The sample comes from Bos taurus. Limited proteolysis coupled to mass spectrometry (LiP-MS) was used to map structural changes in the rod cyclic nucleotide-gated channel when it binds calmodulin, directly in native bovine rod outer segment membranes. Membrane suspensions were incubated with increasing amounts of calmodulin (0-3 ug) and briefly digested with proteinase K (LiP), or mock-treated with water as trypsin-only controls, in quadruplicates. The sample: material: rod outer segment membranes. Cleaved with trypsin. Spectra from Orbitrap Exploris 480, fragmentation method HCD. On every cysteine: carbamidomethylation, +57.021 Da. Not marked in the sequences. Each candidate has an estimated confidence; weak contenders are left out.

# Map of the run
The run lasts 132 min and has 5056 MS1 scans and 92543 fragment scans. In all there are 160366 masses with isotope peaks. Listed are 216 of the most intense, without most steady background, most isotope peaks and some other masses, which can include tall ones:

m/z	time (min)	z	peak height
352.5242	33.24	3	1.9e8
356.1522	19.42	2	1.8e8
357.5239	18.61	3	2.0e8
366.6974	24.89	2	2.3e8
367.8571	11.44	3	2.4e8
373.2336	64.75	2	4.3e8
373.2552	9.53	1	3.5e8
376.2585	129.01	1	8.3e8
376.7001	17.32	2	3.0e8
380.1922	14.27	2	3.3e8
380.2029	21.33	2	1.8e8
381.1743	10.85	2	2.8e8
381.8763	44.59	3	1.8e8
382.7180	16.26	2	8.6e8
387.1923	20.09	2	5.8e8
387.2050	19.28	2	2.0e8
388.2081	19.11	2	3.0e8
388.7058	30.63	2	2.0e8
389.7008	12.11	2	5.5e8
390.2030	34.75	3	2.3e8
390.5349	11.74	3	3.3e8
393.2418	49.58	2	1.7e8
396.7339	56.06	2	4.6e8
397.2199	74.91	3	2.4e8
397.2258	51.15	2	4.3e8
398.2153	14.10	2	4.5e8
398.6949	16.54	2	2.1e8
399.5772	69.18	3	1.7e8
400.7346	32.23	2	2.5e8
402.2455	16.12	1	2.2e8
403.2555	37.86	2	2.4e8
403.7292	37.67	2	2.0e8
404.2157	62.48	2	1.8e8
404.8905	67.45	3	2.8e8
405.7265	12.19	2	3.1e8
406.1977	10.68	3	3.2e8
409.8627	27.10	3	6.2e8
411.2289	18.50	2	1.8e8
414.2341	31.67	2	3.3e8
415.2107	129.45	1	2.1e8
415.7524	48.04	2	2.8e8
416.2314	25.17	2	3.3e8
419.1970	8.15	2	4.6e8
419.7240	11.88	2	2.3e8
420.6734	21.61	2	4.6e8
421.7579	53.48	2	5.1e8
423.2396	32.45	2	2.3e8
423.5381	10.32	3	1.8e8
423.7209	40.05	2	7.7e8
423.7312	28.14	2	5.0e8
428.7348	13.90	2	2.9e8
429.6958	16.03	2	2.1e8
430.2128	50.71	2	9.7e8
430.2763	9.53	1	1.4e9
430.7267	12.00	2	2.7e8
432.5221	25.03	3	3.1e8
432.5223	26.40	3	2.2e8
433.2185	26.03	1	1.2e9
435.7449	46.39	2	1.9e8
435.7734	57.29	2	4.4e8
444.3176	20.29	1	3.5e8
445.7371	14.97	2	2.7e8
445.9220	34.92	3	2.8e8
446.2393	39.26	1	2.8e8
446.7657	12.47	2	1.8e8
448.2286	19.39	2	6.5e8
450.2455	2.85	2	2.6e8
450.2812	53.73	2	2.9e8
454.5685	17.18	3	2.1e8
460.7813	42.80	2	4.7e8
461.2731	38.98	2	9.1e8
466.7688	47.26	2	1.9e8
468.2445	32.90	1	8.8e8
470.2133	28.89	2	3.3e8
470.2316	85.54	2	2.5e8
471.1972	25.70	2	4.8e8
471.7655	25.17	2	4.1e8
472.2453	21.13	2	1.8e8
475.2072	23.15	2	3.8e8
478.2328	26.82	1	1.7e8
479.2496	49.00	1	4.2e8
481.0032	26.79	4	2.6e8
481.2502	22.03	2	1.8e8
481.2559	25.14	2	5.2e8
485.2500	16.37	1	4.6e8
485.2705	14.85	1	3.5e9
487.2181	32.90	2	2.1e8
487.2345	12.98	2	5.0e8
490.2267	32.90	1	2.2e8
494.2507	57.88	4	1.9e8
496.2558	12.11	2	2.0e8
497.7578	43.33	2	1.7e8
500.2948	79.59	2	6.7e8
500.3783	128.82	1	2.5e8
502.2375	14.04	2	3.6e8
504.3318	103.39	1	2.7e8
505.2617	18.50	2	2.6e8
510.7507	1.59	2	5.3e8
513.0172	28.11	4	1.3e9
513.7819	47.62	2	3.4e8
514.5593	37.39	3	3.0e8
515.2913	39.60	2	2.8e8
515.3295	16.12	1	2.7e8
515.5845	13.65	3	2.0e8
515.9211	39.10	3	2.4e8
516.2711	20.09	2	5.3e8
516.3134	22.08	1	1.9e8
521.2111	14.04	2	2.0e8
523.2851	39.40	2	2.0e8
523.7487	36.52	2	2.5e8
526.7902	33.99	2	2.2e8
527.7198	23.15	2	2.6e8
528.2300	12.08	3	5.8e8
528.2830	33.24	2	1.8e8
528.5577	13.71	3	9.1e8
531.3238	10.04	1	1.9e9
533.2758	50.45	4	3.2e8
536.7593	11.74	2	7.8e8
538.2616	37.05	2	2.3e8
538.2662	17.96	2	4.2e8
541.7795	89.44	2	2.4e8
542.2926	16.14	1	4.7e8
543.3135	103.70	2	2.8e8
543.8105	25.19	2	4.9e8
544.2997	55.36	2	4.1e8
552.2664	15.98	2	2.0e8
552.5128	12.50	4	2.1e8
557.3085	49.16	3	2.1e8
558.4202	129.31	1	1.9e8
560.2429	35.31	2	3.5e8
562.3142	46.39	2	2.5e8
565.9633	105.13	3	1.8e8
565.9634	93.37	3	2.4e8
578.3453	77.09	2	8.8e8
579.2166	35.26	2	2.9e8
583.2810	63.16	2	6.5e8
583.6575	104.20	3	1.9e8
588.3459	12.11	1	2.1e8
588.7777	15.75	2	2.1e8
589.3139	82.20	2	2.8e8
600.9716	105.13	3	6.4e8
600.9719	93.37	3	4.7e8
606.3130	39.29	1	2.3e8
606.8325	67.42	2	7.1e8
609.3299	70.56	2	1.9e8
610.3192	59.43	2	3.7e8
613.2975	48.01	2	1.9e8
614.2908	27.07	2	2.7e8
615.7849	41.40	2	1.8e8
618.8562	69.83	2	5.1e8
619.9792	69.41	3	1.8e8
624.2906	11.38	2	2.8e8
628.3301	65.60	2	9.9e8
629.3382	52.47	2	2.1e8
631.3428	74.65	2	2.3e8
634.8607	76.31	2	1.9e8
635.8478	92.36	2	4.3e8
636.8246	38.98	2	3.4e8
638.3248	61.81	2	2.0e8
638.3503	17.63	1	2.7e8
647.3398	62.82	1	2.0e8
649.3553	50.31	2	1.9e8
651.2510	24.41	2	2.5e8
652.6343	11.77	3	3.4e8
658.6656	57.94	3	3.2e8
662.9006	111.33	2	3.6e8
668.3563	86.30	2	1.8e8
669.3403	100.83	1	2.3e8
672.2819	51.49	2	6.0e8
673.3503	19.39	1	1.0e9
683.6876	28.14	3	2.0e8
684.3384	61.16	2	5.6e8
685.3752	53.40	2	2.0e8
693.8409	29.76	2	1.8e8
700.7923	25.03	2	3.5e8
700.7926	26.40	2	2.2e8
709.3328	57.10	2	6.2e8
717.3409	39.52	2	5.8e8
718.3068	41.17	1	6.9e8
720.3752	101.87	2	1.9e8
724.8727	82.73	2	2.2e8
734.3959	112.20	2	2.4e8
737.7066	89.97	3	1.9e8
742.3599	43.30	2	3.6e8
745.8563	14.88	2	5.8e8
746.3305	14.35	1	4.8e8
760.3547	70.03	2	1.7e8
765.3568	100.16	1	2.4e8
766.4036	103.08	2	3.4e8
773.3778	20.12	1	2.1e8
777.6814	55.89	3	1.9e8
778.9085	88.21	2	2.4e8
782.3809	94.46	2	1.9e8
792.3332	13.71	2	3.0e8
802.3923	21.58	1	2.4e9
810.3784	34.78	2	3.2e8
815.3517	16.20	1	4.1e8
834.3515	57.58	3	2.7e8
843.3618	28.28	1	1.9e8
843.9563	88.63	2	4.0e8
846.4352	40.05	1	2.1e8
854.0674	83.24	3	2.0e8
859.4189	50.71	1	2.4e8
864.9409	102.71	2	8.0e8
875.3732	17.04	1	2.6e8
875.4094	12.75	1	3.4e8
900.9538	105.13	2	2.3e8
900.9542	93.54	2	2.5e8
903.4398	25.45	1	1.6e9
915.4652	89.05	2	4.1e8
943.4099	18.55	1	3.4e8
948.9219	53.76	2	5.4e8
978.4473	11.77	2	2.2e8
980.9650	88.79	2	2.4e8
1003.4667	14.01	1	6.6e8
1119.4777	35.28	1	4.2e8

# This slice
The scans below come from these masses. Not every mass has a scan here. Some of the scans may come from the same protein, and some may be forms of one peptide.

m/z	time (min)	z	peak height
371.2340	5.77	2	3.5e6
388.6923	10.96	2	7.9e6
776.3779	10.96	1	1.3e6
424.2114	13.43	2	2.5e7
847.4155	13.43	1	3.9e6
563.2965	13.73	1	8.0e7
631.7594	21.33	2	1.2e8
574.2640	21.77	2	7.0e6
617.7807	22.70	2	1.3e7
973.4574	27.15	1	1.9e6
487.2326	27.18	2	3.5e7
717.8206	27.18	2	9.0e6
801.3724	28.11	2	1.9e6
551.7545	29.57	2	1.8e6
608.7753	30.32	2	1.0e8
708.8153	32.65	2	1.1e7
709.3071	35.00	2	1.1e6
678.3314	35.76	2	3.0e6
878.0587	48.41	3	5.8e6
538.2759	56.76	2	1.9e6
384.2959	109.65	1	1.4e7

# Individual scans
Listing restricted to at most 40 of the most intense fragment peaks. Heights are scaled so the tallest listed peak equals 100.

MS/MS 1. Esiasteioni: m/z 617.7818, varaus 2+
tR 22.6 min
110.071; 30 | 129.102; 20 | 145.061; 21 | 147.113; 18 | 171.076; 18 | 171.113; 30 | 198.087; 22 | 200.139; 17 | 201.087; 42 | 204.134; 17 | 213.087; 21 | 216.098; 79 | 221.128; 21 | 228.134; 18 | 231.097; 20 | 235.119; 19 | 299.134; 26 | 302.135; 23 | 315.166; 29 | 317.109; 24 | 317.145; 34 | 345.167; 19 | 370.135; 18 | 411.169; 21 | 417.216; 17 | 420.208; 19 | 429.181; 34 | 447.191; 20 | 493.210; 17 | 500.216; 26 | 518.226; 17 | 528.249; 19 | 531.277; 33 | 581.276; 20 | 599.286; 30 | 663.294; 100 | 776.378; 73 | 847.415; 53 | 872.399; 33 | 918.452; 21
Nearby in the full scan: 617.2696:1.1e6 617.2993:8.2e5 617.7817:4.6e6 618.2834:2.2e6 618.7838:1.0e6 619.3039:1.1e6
Labelled peaks: 147.113 is y1 +K, 204.134 is y2 +G, 420.208 is y4 +SE, 663.294 is y7 +GGE, 776.378 is y8 +L, 847.415 is y9 +A, 918.452 is y10 +A, 145.061 is b2 +SG, 317.109 is b4 +GD, 129.102 is y1-H2O, 315.166 is y3-H2O, 370.135 is b5-H2O, 228.134 is internal LGG
Candidate: SGGDAALGGESEGK (0.99)
Protein: Sodium/potassium/calcium exchanger 1 (SLC24A1, Q28139)

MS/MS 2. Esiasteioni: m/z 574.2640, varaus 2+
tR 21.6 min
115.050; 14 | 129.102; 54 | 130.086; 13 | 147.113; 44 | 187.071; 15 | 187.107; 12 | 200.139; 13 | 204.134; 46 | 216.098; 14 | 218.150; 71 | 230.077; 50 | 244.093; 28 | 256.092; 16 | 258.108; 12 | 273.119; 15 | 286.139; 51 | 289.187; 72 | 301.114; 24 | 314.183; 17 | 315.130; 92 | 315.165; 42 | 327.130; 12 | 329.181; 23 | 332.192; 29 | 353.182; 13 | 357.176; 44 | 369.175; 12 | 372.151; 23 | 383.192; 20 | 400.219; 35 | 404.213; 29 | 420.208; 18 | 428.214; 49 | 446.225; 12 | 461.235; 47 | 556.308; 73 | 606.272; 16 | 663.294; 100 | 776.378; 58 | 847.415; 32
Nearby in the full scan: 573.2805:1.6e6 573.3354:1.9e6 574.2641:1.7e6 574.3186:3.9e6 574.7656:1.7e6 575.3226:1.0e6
Relative to scan 1, the neutral mass is about 87.04 Da lighter. Shared peaks include scan 1's y1, y2, y4, y7, y8 and y9. Shifted by that mass: scan 1's b4 to 230.077 (b3 here).
Labelled peaks: 147.113 is y1 +K, 204.134 is y2 +G, 420.208 is y4 +SE, 606.272 is y6 +GE, 663.294 is y7 +G, 776.378 is y8 +L, 847.415 is y9 +A, 115.050 is b2 +GG, 230.077 is b3 +D, 301.114 is b4 +A, 372.151 is b5 +A, 129.102 is y1-H2O, 130.086 is y1-NH3, 187.107 is y2-NH3, 315.165 is y3-H2O, 273.119 is a4, 244.093 is internal GDA, 258.108 is internal DAA, 315.130 is internal GDAA, 357.176 is internal LGGE
Candidate: GGDAALGGESEGK (0.99)
Protein: Sodium/potassium/calcium exchanger 1 (SLC24A1, Q28139)

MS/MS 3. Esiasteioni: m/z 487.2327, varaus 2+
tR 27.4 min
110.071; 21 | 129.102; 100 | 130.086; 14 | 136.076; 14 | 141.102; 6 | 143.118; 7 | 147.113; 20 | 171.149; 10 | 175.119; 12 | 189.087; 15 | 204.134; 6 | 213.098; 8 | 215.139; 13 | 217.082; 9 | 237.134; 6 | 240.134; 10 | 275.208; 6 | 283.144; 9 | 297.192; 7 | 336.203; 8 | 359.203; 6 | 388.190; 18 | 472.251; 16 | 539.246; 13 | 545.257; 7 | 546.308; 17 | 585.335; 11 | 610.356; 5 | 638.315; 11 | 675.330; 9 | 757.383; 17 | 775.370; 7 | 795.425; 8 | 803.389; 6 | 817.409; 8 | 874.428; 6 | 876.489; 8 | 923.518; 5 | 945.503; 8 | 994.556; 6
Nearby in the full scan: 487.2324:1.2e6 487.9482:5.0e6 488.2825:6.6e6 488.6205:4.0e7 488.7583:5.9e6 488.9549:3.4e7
Labelled peaks: 175.119 is y1 +R, 472.251 is y4 +PAE, 585.335 is y5 +I, 757.383 is y7 +GD, 217.082 is b2 +SE, 189.087 is a2
Candidate: SEGDIPAER (0.99)
Protein: Sodium/potassium/calcium exchanger 1 (SLC24A1, Q28139)

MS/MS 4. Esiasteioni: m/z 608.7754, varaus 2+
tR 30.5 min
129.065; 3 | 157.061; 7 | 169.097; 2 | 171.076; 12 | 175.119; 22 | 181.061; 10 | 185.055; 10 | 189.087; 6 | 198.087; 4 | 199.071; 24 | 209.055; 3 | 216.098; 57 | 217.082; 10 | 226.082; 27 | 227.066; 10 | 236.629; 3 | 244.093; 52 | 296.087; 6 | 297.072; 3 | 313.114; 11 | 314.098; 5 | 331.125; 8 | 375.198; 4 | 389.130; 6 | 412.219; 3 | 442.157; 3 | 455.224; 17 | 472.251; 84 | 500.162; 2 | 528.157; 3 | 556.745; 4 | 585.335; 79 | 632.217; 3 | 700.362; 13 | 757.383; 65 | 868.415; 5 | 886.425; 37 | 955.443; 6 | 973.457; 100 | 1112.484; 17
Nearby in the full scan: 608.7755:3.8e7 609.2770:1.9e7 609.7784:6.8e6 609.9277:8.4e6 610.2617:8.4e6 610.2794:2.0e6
Against scan 3, the neutral mass is about 243.09 Da heavier. Shared peaks include that scan's y1, y4, y5 and y7.
Labelled peaks: 175.119 is y1 +R, 375.198 is y3 +AE, 472.251 is y4 +P, 585.335 is y5 +I, 700.362 is y6 +D, 757.383 is y7 +G, 886.425 is y8 +E, 973.457 is y9 +S, 244.093 is b2 +NE, 331.125 is b3 +S, 632.217 is b6 +EGD, 455.224 is y4-NH3, 868.415 is y8-H2O, 955.443 is y9-H2O, 226.082 is b2-H2O, 227.066 is b2-NH3, 313.114 is b3-H2O, 314.098 is b3-NH3, 442.157 is b4-H2O, 500.162 is b5-NH3, 216.098 is a2, 169.097 is internal PA, 189.087 is internal ES-CO, 199.071 is internal ES-H2O, 217.082 is internal ES, 389.130 is internal SEGD
Candidate: NESEGDIPAER (0.99)
Protein: Sodium/potassium/calcium exchanger 1 (SLC24A1, Q28139)

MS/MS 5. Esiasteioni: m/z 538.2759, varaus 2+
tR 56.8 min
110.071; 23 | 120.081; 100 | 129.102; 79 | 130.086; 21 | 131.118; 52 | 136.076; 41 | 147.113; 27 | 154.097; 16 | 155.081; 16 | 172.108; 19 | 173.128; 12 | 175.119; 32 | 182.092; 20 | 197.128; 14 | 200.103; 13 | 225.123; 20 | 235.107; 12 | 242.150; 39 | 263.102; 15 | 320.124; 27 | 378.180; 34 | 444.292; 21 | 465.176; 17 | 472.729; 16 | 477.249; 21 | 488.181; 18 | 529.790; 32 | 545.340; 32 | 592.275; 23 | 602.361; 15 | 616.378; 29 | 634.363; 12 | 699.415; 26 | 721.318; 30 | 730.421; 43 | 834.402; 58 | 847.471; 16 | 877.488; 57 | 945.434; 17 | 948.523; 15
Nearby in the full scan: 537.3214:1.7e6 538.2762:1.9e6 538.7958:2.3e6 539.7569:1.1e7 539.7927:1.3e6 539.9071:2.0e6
Labelled peaks: 147.113 is y1 +K, 378.180 is y3 +CA, 477.249 is y4 +V, 592.275 is y5 +D, 721.318 is y6 +E, 834.402 is y7 +L, 242.150 is b2 +LQ, 129.102 is y1-H2O, 130.086 is y1-NH3, 945.434 is y8-NH3, 472.729 is y8-H2O 2+, 225.123 is b2-NH3
Candidate: LQLEDVCAK (0.99)
Protein: RD3 regulator of GUCY2D (RD3, E1BP94)
Probably co-isolated: QAFNATAVVR, charge 2, m/z 538.80; its peaks: 175.119 is y1, 200.103 is b2, 444.292 is y4, 545.340 is y5, 616.378 is y6, 730.421 is y7, 877.488 is y8, 948.523 is y9

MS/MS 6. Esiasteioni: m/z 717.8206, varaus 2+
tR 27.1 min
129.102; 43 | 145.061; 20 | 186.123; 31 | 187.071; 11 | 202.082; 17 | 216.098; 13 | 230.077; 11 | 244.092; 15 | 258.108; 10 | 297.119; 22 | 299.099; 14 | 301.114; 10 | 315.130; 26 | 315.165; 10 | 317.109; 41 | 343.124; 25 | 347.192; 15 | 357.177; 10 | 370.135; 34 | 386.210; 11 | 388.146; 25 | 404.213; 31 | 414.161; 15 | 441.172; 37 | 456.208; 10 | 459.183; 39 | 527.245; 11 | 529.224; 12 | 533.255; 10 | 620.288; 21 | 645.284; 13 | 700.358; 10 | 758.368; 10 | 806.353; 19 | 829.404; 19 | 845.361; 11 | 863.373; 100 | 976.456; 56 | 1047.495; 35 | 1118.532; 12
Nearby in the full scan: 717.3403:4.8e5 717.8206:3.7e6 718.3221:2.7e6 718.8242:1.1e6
Compared with scan 1, this peptide measures about 200.08 Da heavier. Shared peaks include that scan's b2 and b4. Shifted by that mass: that scan's y1 to 347.192 (y3 here), y2 to 404.213 (y4 here), y4 to 620.288 (y6 here), y7 to 863.373 (y9 here), y8 to 976.456 (y10 here).
Labelled peaks: 347.192 is y3 +KAE, 404.213 is y4 +G, 533.255 is y5 +E, 620.288 is y6 +S, 806.353 is y8 +GE, 863.373 is y9 +G, 976.456 is y10 +L, 1047.495 is y11 +A, 1118.532 is y12 +A, 145.061 is b2 +SG, 202.082 is b3 +G, 317.109 is b4 +D, 388.146 is b5 +A, 459.183 is b6 +A, 845.361 is y9-H2O, 299.099 is b4-H2O, 370.135 is b5-H2O, 441.172 is b6-H2O, 186.123 is internal GK, 187.071 is internal DA, 230.077 is internal GGD, 244.092 is internal GDA, 258.108 is internal DAA, 301.114 is internal GGDA, 315.130 is internal GDAA, 315.165 is internal EGK, 357.177 is internal LGGE
Candidate: SGGDAALGGESEGKAE (0.99)
Protein: Sodium/potassium/calcium exchanger 1 (SLC24A1, Q28139)

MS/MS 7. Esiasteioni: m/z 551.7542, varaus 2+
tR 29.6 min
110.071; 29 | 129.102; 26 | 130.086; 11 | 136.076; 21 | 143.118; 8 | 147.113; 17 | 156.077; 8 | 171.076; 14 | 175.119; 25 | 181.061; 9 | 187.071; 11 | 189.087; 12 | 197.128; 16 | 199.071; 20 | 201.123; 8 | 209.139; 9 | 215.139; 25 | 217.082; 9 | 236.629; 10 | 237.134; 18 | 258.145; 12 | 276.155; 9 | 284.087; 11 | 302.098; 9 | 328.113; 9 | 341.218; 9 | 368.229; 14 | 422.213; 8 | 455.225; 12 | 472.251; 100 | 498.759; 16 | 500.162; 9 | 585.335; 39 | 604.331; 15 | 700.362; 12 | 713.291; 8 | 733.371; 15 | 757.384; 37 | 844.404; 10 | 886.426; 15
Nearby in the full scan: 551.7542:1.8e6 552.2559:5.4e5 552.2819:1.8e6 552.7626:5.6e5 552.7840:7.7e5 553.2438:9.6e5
Compared with scan 4, this peptide measures about 114.04 Da lighter. The peaks in common include scan 4's y1, y4, y5, y6, y7 and y8. Moved by the same mass: scan 4's b3 to 217.082 (b2 here).
Labelled peaks: 175.119 is y1 +R, 472.251 is y4 +PAE, 585.335 is y5 +I, 700.362 is y6 +D, 757.384 is y7 +G, 886.426 is y8 +E, 217.082 is b2 +ES, 455.225 is y4-NH3, 199.071 is b2-H2O, 328.113 is b3-H2O, 500.162 is b5-H2O, 189.087 is a2, 187.071 is internal EG, 284.087 is internal EGD-H2O, 302.098 is internal EGD
Candidate: ESEGDIPAER (0.99)
Protein: Sodium/potassium/calcium exchanger 1 (SLC24A1, Q28139)

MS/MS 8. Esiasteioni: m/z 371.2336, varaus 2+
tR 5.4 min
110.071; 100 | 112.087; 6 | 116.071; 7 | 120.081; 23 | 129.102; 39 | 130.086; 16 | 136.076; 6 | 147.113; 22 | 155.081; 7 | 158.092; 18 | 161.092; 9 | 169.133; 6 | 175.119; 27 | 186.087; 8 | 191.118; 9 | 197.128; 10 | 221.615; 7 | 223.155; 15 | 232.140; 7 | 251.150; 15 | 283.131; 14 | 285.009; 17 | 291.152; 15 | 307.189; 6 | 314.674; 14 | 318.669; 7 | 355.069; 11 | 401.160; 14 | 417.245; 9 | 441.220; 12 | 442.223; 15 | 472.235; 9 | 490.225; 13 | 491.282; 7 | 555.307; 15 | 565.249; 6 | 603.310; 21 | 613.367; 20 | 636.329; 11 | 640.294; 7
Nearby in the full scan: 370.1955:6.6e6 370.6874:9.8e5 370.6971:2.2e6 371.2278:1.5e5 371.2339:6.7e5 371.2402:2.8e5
Labelled peaks: 147.113 is y1 +K, 417.245 is y4 +VGN, 613.367 is y6 +PV, 307.189 is y6 2+, 129.102 is y1-H2O, 130.086 is y1-NH3
Candidate: KPVVGNK (0.90)
Protein: Large ribosomal subunit protein uL4 (RPL4, Q58DW0)

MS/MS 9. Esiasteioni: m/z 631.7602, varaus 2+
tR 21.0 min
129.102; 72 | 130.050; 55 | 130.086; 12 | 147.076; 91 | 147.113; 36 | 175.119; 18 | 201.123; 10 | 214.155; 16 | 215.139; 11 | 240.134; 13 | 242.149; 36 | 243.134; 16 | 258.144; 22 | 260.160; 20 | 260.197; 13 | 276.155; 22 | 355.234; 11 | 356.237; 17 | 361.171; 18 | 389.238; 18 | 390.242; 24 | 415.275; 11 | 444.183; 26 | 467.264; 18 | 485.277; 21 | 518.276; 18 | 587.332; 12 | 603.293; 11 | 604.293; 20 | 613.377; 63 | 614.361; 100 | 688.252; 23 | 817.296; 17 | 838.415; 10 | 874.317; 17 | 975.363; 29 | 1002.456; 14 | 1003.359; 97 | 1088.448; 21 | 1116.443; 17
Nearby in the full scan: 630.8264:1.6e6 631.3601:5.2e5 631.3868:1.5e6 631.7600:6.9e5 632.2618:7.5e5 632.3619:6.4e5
Labelled peaks: 147.076 is y1 +Q, 260.160 is y2 +I, 444.183 is b4, 688.252 is b6 +ED, 817.296 is b7 +E, 874.317 is b8 +G, 1003.359 is b9 +E, 1116.443 is b10 +I, 130.050 is y1-NH3, 242.149 is y2-H2O, 243.134 is y2-NH3, 975.363 is a9, 1088.448 is a10
Candidate: RGDDEDEGEIQ (0.99)
Protein: Sodium/potassium/calcium exchanger 1 (SLC24A1, Q28139)

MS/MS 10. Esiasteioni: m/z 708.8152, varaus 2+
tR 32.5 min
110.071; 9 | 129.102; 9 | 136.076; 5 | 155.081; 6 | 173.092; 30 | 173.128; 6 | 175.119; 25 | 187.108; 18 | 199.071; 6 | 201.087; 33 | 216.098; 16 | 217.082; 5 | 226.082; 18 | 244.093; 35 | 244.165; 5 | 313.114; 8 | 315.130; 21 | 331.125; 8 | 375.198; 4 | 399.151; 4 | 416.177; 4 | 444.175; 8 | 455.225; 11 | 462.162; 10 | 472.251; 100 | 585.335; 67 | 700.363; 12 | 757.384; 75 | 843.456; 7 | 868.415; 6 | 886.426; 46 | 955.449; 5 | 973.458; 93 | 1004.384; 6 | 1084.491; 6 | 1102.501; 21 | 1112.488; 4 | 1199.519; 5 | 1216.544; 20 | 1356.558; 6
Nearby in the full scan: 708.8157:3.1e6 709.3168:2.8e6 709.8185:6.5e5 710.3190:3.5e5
Relative to scan 4, this peptide measures about 200.08 Da heavier. Recurring here: scan 4's y1, y3, y4, y5, y6, y7, y8 and y9. Moved by the same mass: scan 4's b2 to 444.175 (b4 here).
Labelled peaks: 175.119 is y1 +R, 375.198 is y3 +AE, 472.251 is y4 +P, 585.335 is y5 +I, 700.363 is y6 +D, 757.384 is y7 +G, 886.426 is y8 +E, 973.458 is y9 +S, 1102.501 is y10 +E, 1216.544 is y11 +N, 201.087 is b2 +AE, 315.130 is b3 +N, 444.175 is b4 +E, 455.225 is y4-NH3, 868.415 is y8-H2O, 955.449 is y9-H2O, 1084.491 is y10-H2O, 1199.519 is y11-NH3, 173.092 is a2, 416.177 is a4, 199.071 is internal ES-H2O, 216.098 is internal EN-CO, 217.082 is internal ES, 226.082 is internal EN-H2O, 244.093 is internal EN, 313.114 is internal NES-H2O, 331.125 is internal NES
Candidate: AENESEGDIPAER (0.99)
Protein: Sodium/potassium/calcium exchanger 1 (SLC24A1, Q28139)

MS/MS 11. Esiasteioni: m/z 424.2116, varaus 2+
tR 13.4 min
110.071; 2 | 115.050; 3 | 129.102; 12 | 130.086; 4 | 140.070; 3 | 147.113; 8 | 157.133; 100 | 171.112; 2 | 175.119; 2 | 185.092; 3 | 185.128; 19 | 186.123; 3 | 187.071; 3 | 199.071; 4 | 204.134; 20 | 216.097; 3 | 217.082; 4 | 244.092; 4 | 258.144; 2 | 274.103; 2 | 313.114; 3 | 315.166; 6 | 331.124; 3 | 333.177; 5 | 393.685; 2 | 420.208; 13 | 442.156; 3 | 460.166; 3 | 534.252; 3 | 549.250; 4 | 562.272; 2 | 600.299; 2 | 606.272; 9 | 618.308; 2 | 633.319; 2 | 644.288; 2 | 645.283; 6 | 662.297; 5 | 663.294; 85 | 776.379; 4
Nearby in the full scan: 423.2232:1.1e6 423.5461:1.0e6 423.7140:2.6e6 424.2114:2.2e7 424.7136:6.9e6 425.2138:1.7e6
Compared with scan 2, this peptide measures about 300.10 Da lighter. The peaks in common include that scan's y1, y2, y4, y6, y7 and y8.
Labelled peaks: 147.113 is y1 +K, 204.134 is y2 +G, 333.177 is y3 +E, 420.208 is y4 +S, 549.250 is y5 +E, 606.272 is y6 +G, 663.294 is y7 +G, 776.379 is y8 +L, 185.128 is b2 +AL, 644.288 is b7, 129.102 is y1-H2O, 130.086 is y1-NH3, 186.123 is y2-H2O, 315.166 is y3-H2O, 645.283 is y7-H2O, 157.133 is a2, 115.050 is internal GG, 171.112 is internal LG, 187.071 is internal GE, 199.071 is internal ES-H2O, 217.082 is internal ES, 244.092 is internal GGE, 274.103 is internal GES, 331.124 is internal GGES
Candidate: ALGGESEGK (0.99)
Protein: Sodium/potassium/calcium exchanger 1 (SLC24A1, Q28139)

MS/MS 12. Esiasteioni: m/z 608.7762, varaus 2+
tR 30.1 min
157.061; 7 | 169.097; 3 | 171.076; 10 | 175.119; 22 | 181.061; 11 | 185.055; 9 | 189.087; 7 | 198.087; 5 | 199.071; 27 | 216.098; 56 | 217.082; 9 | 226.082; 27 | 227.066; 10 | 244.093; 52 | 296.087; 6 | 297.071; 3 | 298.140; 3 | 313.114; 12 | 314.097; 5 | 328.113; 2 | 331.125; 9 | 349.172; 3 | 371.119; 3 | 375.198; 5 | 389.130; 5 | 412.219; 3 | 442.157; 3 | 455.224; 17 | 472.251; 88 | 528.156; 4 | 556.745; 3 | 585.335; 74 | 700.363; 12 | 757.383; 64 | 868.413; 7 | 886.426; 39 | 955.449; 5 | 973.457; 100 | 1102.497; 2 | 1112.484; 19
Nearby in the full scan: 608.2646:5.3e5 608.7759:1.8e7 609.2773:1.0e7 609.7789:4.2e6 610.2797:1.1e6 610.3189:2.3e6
The same precursor as scan 4 and at about the same time. Recurring here: that scan's y1, y3, y4, y5, y6, y7, y8 and y9.
Labelled peaks: 175.119 is y1 +R, 375.198 is y3 +AE, 472.251 is y4 +P, 585.335 is y5 +I, 700.363 is y6 +D, 757.383 is y7 +G, 886.426 is y8 +E, 973.457 is y9 +S, 1102.497 is y10 +E, 244.093 is b2 +NE, 331.125 is b3 +S, 455.224 is y4-NH3, 868.413 is y8-H2O, 955.449 is y9-H2O, 226.082 is b2-H2O, 227.066 is b2-NH3, 313.114 is b3-H2O, 314.097 is b3-NH3, 442.157 is b4-H2O, 216.098 is a2, 169.097 is internal PA, 189.087 is internal ES-CO, 199.071 is internal ES-H2O, 217.082 is internal ES, 298.140 is internal PAE, 389.130 is internal SEGD
Candidate: NESEGDIPAER (0.99)
Protein: Sodium/potassium/calcium exchanger 1 (SLC24A1, Q28139)

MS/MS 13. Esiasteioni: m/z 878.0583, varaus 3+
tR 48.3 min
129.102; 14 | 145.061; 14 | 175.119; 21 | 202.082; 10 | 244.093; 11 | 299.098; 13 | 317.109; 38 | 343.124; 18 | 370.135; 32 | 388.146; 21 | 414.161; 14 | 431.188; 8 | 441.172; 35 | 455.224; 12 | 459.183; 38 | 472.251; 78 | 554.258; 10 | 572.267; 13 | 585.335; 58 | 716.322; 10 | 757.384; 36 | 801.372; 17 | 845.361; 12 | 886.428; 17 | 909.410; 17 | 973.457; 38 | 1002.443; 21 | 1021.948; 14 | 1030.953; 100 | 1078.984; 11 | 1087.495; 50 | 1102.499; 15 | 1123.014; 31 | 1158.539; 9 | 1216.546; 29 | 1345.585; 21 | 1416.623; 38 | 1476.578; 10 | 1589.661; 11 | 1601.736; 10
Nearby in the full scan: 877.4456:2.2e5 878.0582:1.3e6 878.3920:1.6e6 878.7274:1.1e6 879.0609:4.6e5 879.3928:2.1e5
Compared with scan 6, this peptide measures about 1197.53 Da heavier. Recurring here: that scan's b2, b3, b4, b5 and b6. Moved by the same mass: that scan's y4 to 1601.736 (y15 here).
Labelled peaks: 175.119 is y1 +R, 472.251 is y4 +PAE, 585.335 is y5 +I, 757.384 is y7 +GD, 886.428 is y8 +E, 973.457 is y9 +S, 1102.499 is y10 +E, 1345.585 is y12 +EN, 1601.736 is y15 +GKA, 801.372 is y15 2+, 909.410 is y17 2+ +SE, 1002.443 is y19 2+ +GE, 1030.953 is y20 2+ +G, 1087.495 is y21 2+ +L, 1123.014 is y22 2+ +A, 1158.539 is y23 2+ +A, 145.061 is b2 +SG, 202.082 is b3 +G, 317.109 is b4 +D, 388.146 is b5 +A, 459.183 is b6 +A, 572.267 is b7 +L, 1216.546 is b14, 1416.623 is b16 +AE, 455.224 is y4-NH3, 1021.948 is y20-H2O 2+, 1078.984 is y21-NH3 2+, 299.098 is b4-H2O, 370.135 is b5-H2O, 441.172 is b6-H2O, 554.258 is b7-H2O, 431.188 is a6, 244.093 is internal EN
Candidate: SGGDAALGGESEGKAENESEGDIPAER (0.99)
Protein: Sodium/potassium/calcium exchanger 1 (SLC24A1, Q28139)

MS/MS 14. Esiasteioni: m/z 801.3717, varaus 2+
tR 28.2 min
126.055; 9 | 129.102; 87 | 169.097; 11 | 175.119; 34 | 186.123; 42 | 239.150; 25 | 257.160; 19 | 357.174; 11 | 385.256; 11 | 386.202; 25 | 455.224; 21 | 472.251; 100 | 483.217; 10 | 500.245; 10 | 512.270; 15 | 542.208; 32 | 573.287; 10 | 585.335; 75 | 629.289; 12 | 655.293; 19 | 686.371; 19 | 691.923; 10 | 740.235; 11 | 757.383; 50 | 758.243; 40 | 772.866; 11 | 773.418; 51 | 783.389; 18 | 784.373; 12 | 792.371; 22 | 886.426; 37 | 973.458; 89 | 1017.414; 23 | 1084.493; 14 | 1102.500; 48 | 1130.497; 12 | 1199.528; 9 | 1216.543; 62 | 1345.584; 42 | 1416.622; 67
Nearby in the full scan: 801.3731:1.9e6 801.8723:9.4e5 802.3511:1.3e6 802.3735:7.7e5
Against scan 10, the neutral mass is about 185.11 Da heavier. The peaks in common include that scan's y1, y4, y5, y7, y8, y9, y10 and y11. Moved by the same mass: scan 10's b2 to 386.202 (b4 here), b3 to 500.245 (b5 here), b4 to 629.289 (b6 here).
Labelled peaks: 175.119 is y1 +R, 472.251 is y4 +PAE, 585.335 is y5 +I, 757.383 is y7 +GD, 886.426 is y8 +E, 973.458 is y9 +S, 1102.500 is y10 +E, 1216.543 is y11 +N, 1345.584 is y12 +E, 1416.622 is y13 +A, 772.866 is y14 2+ +K, 186.123 is b2 +GK, 257.160 is b3 +A, 386.202 is b4 +E, 500.245 is b5 +N, 629.289 is b6 +E, 1017.414 is b10, 1130.497 is b11 +I, 455.224 is y4-NH3, 1084.493 is y10-H2O, 169.097 is b2-NH3, 239.150 is b3-H2O, 483.217 is b5-NH3, 792.371 is p-H2O 2+
Candidate: GKAENESEGDIPAER (0.99)
Protein: Sodium/potassium/calcium exchanger 1 (SLC24A1, Q28139)

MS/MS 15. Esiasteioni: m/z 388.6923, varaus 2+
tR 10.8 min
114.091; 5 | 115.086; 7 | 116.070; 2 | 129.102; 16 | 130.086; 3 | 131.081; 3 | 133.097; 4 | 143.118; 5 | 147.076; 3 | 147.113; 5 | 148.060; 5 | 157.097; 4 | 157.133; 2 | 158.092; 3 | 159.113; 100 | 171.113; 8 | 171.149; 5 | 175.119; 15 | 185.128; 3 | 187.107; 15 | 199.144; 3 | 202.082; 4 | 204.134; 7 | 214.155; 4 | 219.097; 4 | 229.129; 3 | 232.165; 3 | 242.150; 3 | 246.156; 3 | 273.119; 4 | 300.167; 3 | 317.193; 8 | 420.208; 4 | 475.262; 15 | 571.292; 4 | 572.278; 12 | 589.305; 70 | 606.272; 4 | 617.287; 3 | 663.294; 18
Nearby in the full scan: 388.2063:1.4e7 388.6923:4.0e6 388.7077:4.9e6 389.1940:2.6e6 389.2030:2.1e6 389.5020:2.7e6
Against scan 11, the neutral mass is about 71.04 Da lighter. Shared peaks include that scan's y1, y2, y4, y6 and y7.
Labelled peaks: 147.113 is y1 +K, 204.134 is y2 +G, 420.208 is y4 +SE, 606.272 is y6 +GE, 663.294 is y7 +G, 171.113 is b2 +LG, 129.102 is y1-H2O, 130.086 is y1-NH3, 187.107 is y2-NH3, 143.118 is a2
Candidate: LGGESEGK (0.99)
Protein: Sodium/potassium/calcium exchanger 1 (SLC24A1, Q28139)

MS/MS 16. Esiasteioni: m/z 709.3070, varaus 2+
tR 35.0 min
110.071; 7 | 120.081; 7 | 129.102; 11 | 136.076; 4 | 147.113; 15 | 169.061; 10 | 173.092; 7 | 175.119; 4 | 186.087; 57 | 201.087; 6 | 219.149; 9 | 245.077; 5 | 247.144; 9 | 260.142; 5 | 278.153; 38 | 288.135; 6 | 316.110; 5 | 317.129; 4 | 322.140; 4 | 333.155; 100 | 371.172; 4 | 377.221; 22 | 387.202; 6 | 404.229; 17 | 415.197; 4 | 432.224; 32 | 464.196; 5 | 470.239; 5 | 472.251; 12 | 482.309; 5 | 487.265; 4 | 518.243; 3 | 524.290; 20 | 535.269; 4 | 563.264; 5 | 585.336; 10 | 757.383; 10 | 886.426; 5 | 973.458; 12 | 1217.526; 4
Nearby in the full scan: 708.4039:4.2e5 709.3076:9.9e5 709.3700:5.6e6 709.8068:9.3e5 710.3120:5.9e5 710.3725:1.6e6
Against scan 10, the neutral mass is about 0.98 Da heavier. Shared peaks include that scan's b2, y1, y4, y5, y7, y8 and y9. Moved by the same mass: that scan's b3 to 316.110, y11 to 1217.526.
Labelled peaks: 175.119 is y1 +R, 472.251 is y4 +PAE, 585.336 is y5 +I, 757.383 is y7 +GD, 886.426 is y8 +E, 973.458 is y9 +S, 1217.526 is y11 +N[Deamidated]E, 201.087 is b2 +AE, 316.110 is b3 +N[Deamidated], 173.092 is a2
Candidate: AEN[Deamidated]ESEGDIPAER (0.99)
Protein: Sodium/potassium/calcium exchanger 1 (SLC24A1, Q28139)

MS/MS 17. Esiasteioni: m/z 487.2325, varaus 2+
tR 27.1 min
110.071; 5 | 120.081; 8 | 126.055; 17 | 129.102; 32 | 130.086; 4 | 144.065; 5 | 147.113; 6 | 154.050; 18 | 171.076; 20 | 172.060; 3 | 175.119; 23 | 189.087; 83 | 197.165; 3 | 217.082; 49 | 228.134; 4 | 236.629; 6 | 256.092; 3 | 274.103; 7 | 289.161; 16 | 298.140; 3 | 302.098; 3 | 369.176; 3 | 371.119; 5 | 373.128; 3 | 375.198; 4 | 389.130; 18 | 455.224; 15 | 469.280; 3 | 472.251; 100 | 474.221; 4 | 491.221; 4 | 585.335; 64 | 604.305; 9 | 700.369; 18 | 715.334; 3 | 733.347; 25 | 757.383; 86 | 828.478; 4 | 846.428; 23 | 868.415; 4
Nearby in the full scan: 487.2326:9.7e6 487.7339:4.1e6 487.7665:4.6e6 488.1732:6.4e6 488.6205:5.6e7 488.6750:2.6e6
Same precursor as scan 3 and at about the same time. The peaks in common include that scan's b2, y1, y4, y5 and y7.
Labelled peaks: 175.119 is y1 +R, 375.198 is y3 +AE, 472.251 is y4 +P, 236.629 is y4 2+, 585.335 is y5 +I, 757.383 is y7 +GD, 217.082 is b2 +SE, 274.103 is b3 +G, 389.130 is b4 +D, 455.224 is y4-NH3, 868.415 is y8-H2O, 256.092 is b3-H2O, 371.119 is b4-H2O, 189.087 is a2, 298.140 is internal PAE, 302.098 is internal EGD
Candidate: SEGDIPAER (0.99)
Protein: Sodium/potassium/calcium exchanger 1 (SLC24A1, Q28139)

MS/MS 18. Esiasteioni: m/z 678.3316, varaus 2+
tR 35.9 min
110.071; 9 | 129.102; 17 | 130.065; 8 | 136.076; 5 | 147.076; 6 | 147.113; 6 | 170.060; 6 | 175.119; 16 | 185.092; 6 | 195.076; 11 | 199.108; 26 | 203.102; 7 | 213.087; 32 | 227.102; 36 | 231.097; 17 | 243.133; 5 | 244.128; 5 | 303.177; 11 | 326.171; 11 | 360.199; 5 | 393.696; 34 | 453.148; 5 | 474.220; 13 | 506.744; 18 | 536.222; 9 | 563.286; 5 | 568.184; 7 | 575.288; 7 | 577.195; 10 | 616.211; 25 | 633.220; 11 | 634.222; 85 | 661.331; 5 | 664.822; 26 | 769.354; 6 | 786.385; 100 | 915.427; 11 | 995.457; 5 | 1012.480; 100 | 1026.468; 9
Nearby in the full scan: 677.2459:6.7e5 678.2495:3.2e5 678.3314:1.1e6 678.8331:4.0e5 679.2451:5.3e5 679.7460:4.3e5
Labelled peaks: 175.119 is y1 +R, 303.177 is y2 +Q, 360.199 is y3 +G, 575.288 is y5 +SQ, 786.385 is y7 +PN, 393.696 is y7 2+, 915.427 is y8 +E, 1012.480 is y9 +P, 506.744 is y9 2+, 563.286 is y10 2+ +L, 231.097 is b2 +ET, 769.354 is y7-NH3, 995.457 is y9-NH3, 213.087 is b2-H2O, 326.171 is b3-H2O, 203.102 is a2, 199.108 is internal PE-CO, 227.102 is internal PE
Candidate: ETLPEPNSQGQR (0.99)
Protein: Ubiquitin-like protein 3 (UBL3, Q2TA46)

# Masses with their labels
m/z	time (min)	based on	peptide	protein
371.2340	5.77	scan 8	KPVVGNK	RPL4
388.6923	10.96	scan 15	LGGESEGK	SLC24A1
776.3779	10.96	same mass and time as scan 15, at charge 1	LGGESEGK	SLC24A1
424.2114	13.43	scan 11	ALGGESEGK	SLC24A1
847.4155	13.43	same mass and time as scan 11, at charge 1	ALGGESEGK	SLC24A1
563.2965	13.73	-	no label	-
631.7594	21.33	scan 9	RGDDEDEGEIQ	SLC24A1
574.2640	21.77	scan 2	GGDAALGGESEGK	SLC24A1
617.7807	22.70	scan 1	SGGDAALGGESEGK	SLC24A1
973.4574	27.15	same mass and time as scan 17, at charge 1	SEGDIPAER	SLC24A1
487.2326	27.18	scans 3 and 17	SEGDIPAER	SLC24A1
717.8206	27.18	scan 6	SGGDAALGGESEGKAE	SLC24A1
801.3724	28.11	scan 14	GKAENESEGDIPAER	SLC24A1
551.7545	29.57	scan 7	ESEGDIPAER	SLC24A1
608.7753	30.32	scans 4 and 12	NESEGDIPAER	SLC24A1
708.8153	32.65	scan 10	AENESEGDIPAER	SLC24A1
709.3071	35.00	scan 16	AEN[Deamidated]ESEGDIPAER	SLC24A1
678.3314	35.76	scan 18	ETLPEPNSQGQR	UBL3
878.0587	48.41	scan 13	SGGDAALGGESEGKAENESEGDIPAER	SLC24A1
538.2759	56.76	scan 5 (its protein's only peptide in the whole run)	LQLEDVCAK	RD3 (rests on one peptide)
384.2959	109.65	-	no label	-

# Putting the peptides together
- Scans 1, 2, 3, 4, 6, 7, 9, 10, 11, 12, 13, 14, 15, 16 and 17: 12 peptides of Sodium/potassium/calcium exchanger 1 (SLC24A1, Q28139). These scans cover residues 766-803 of its 1216 residues.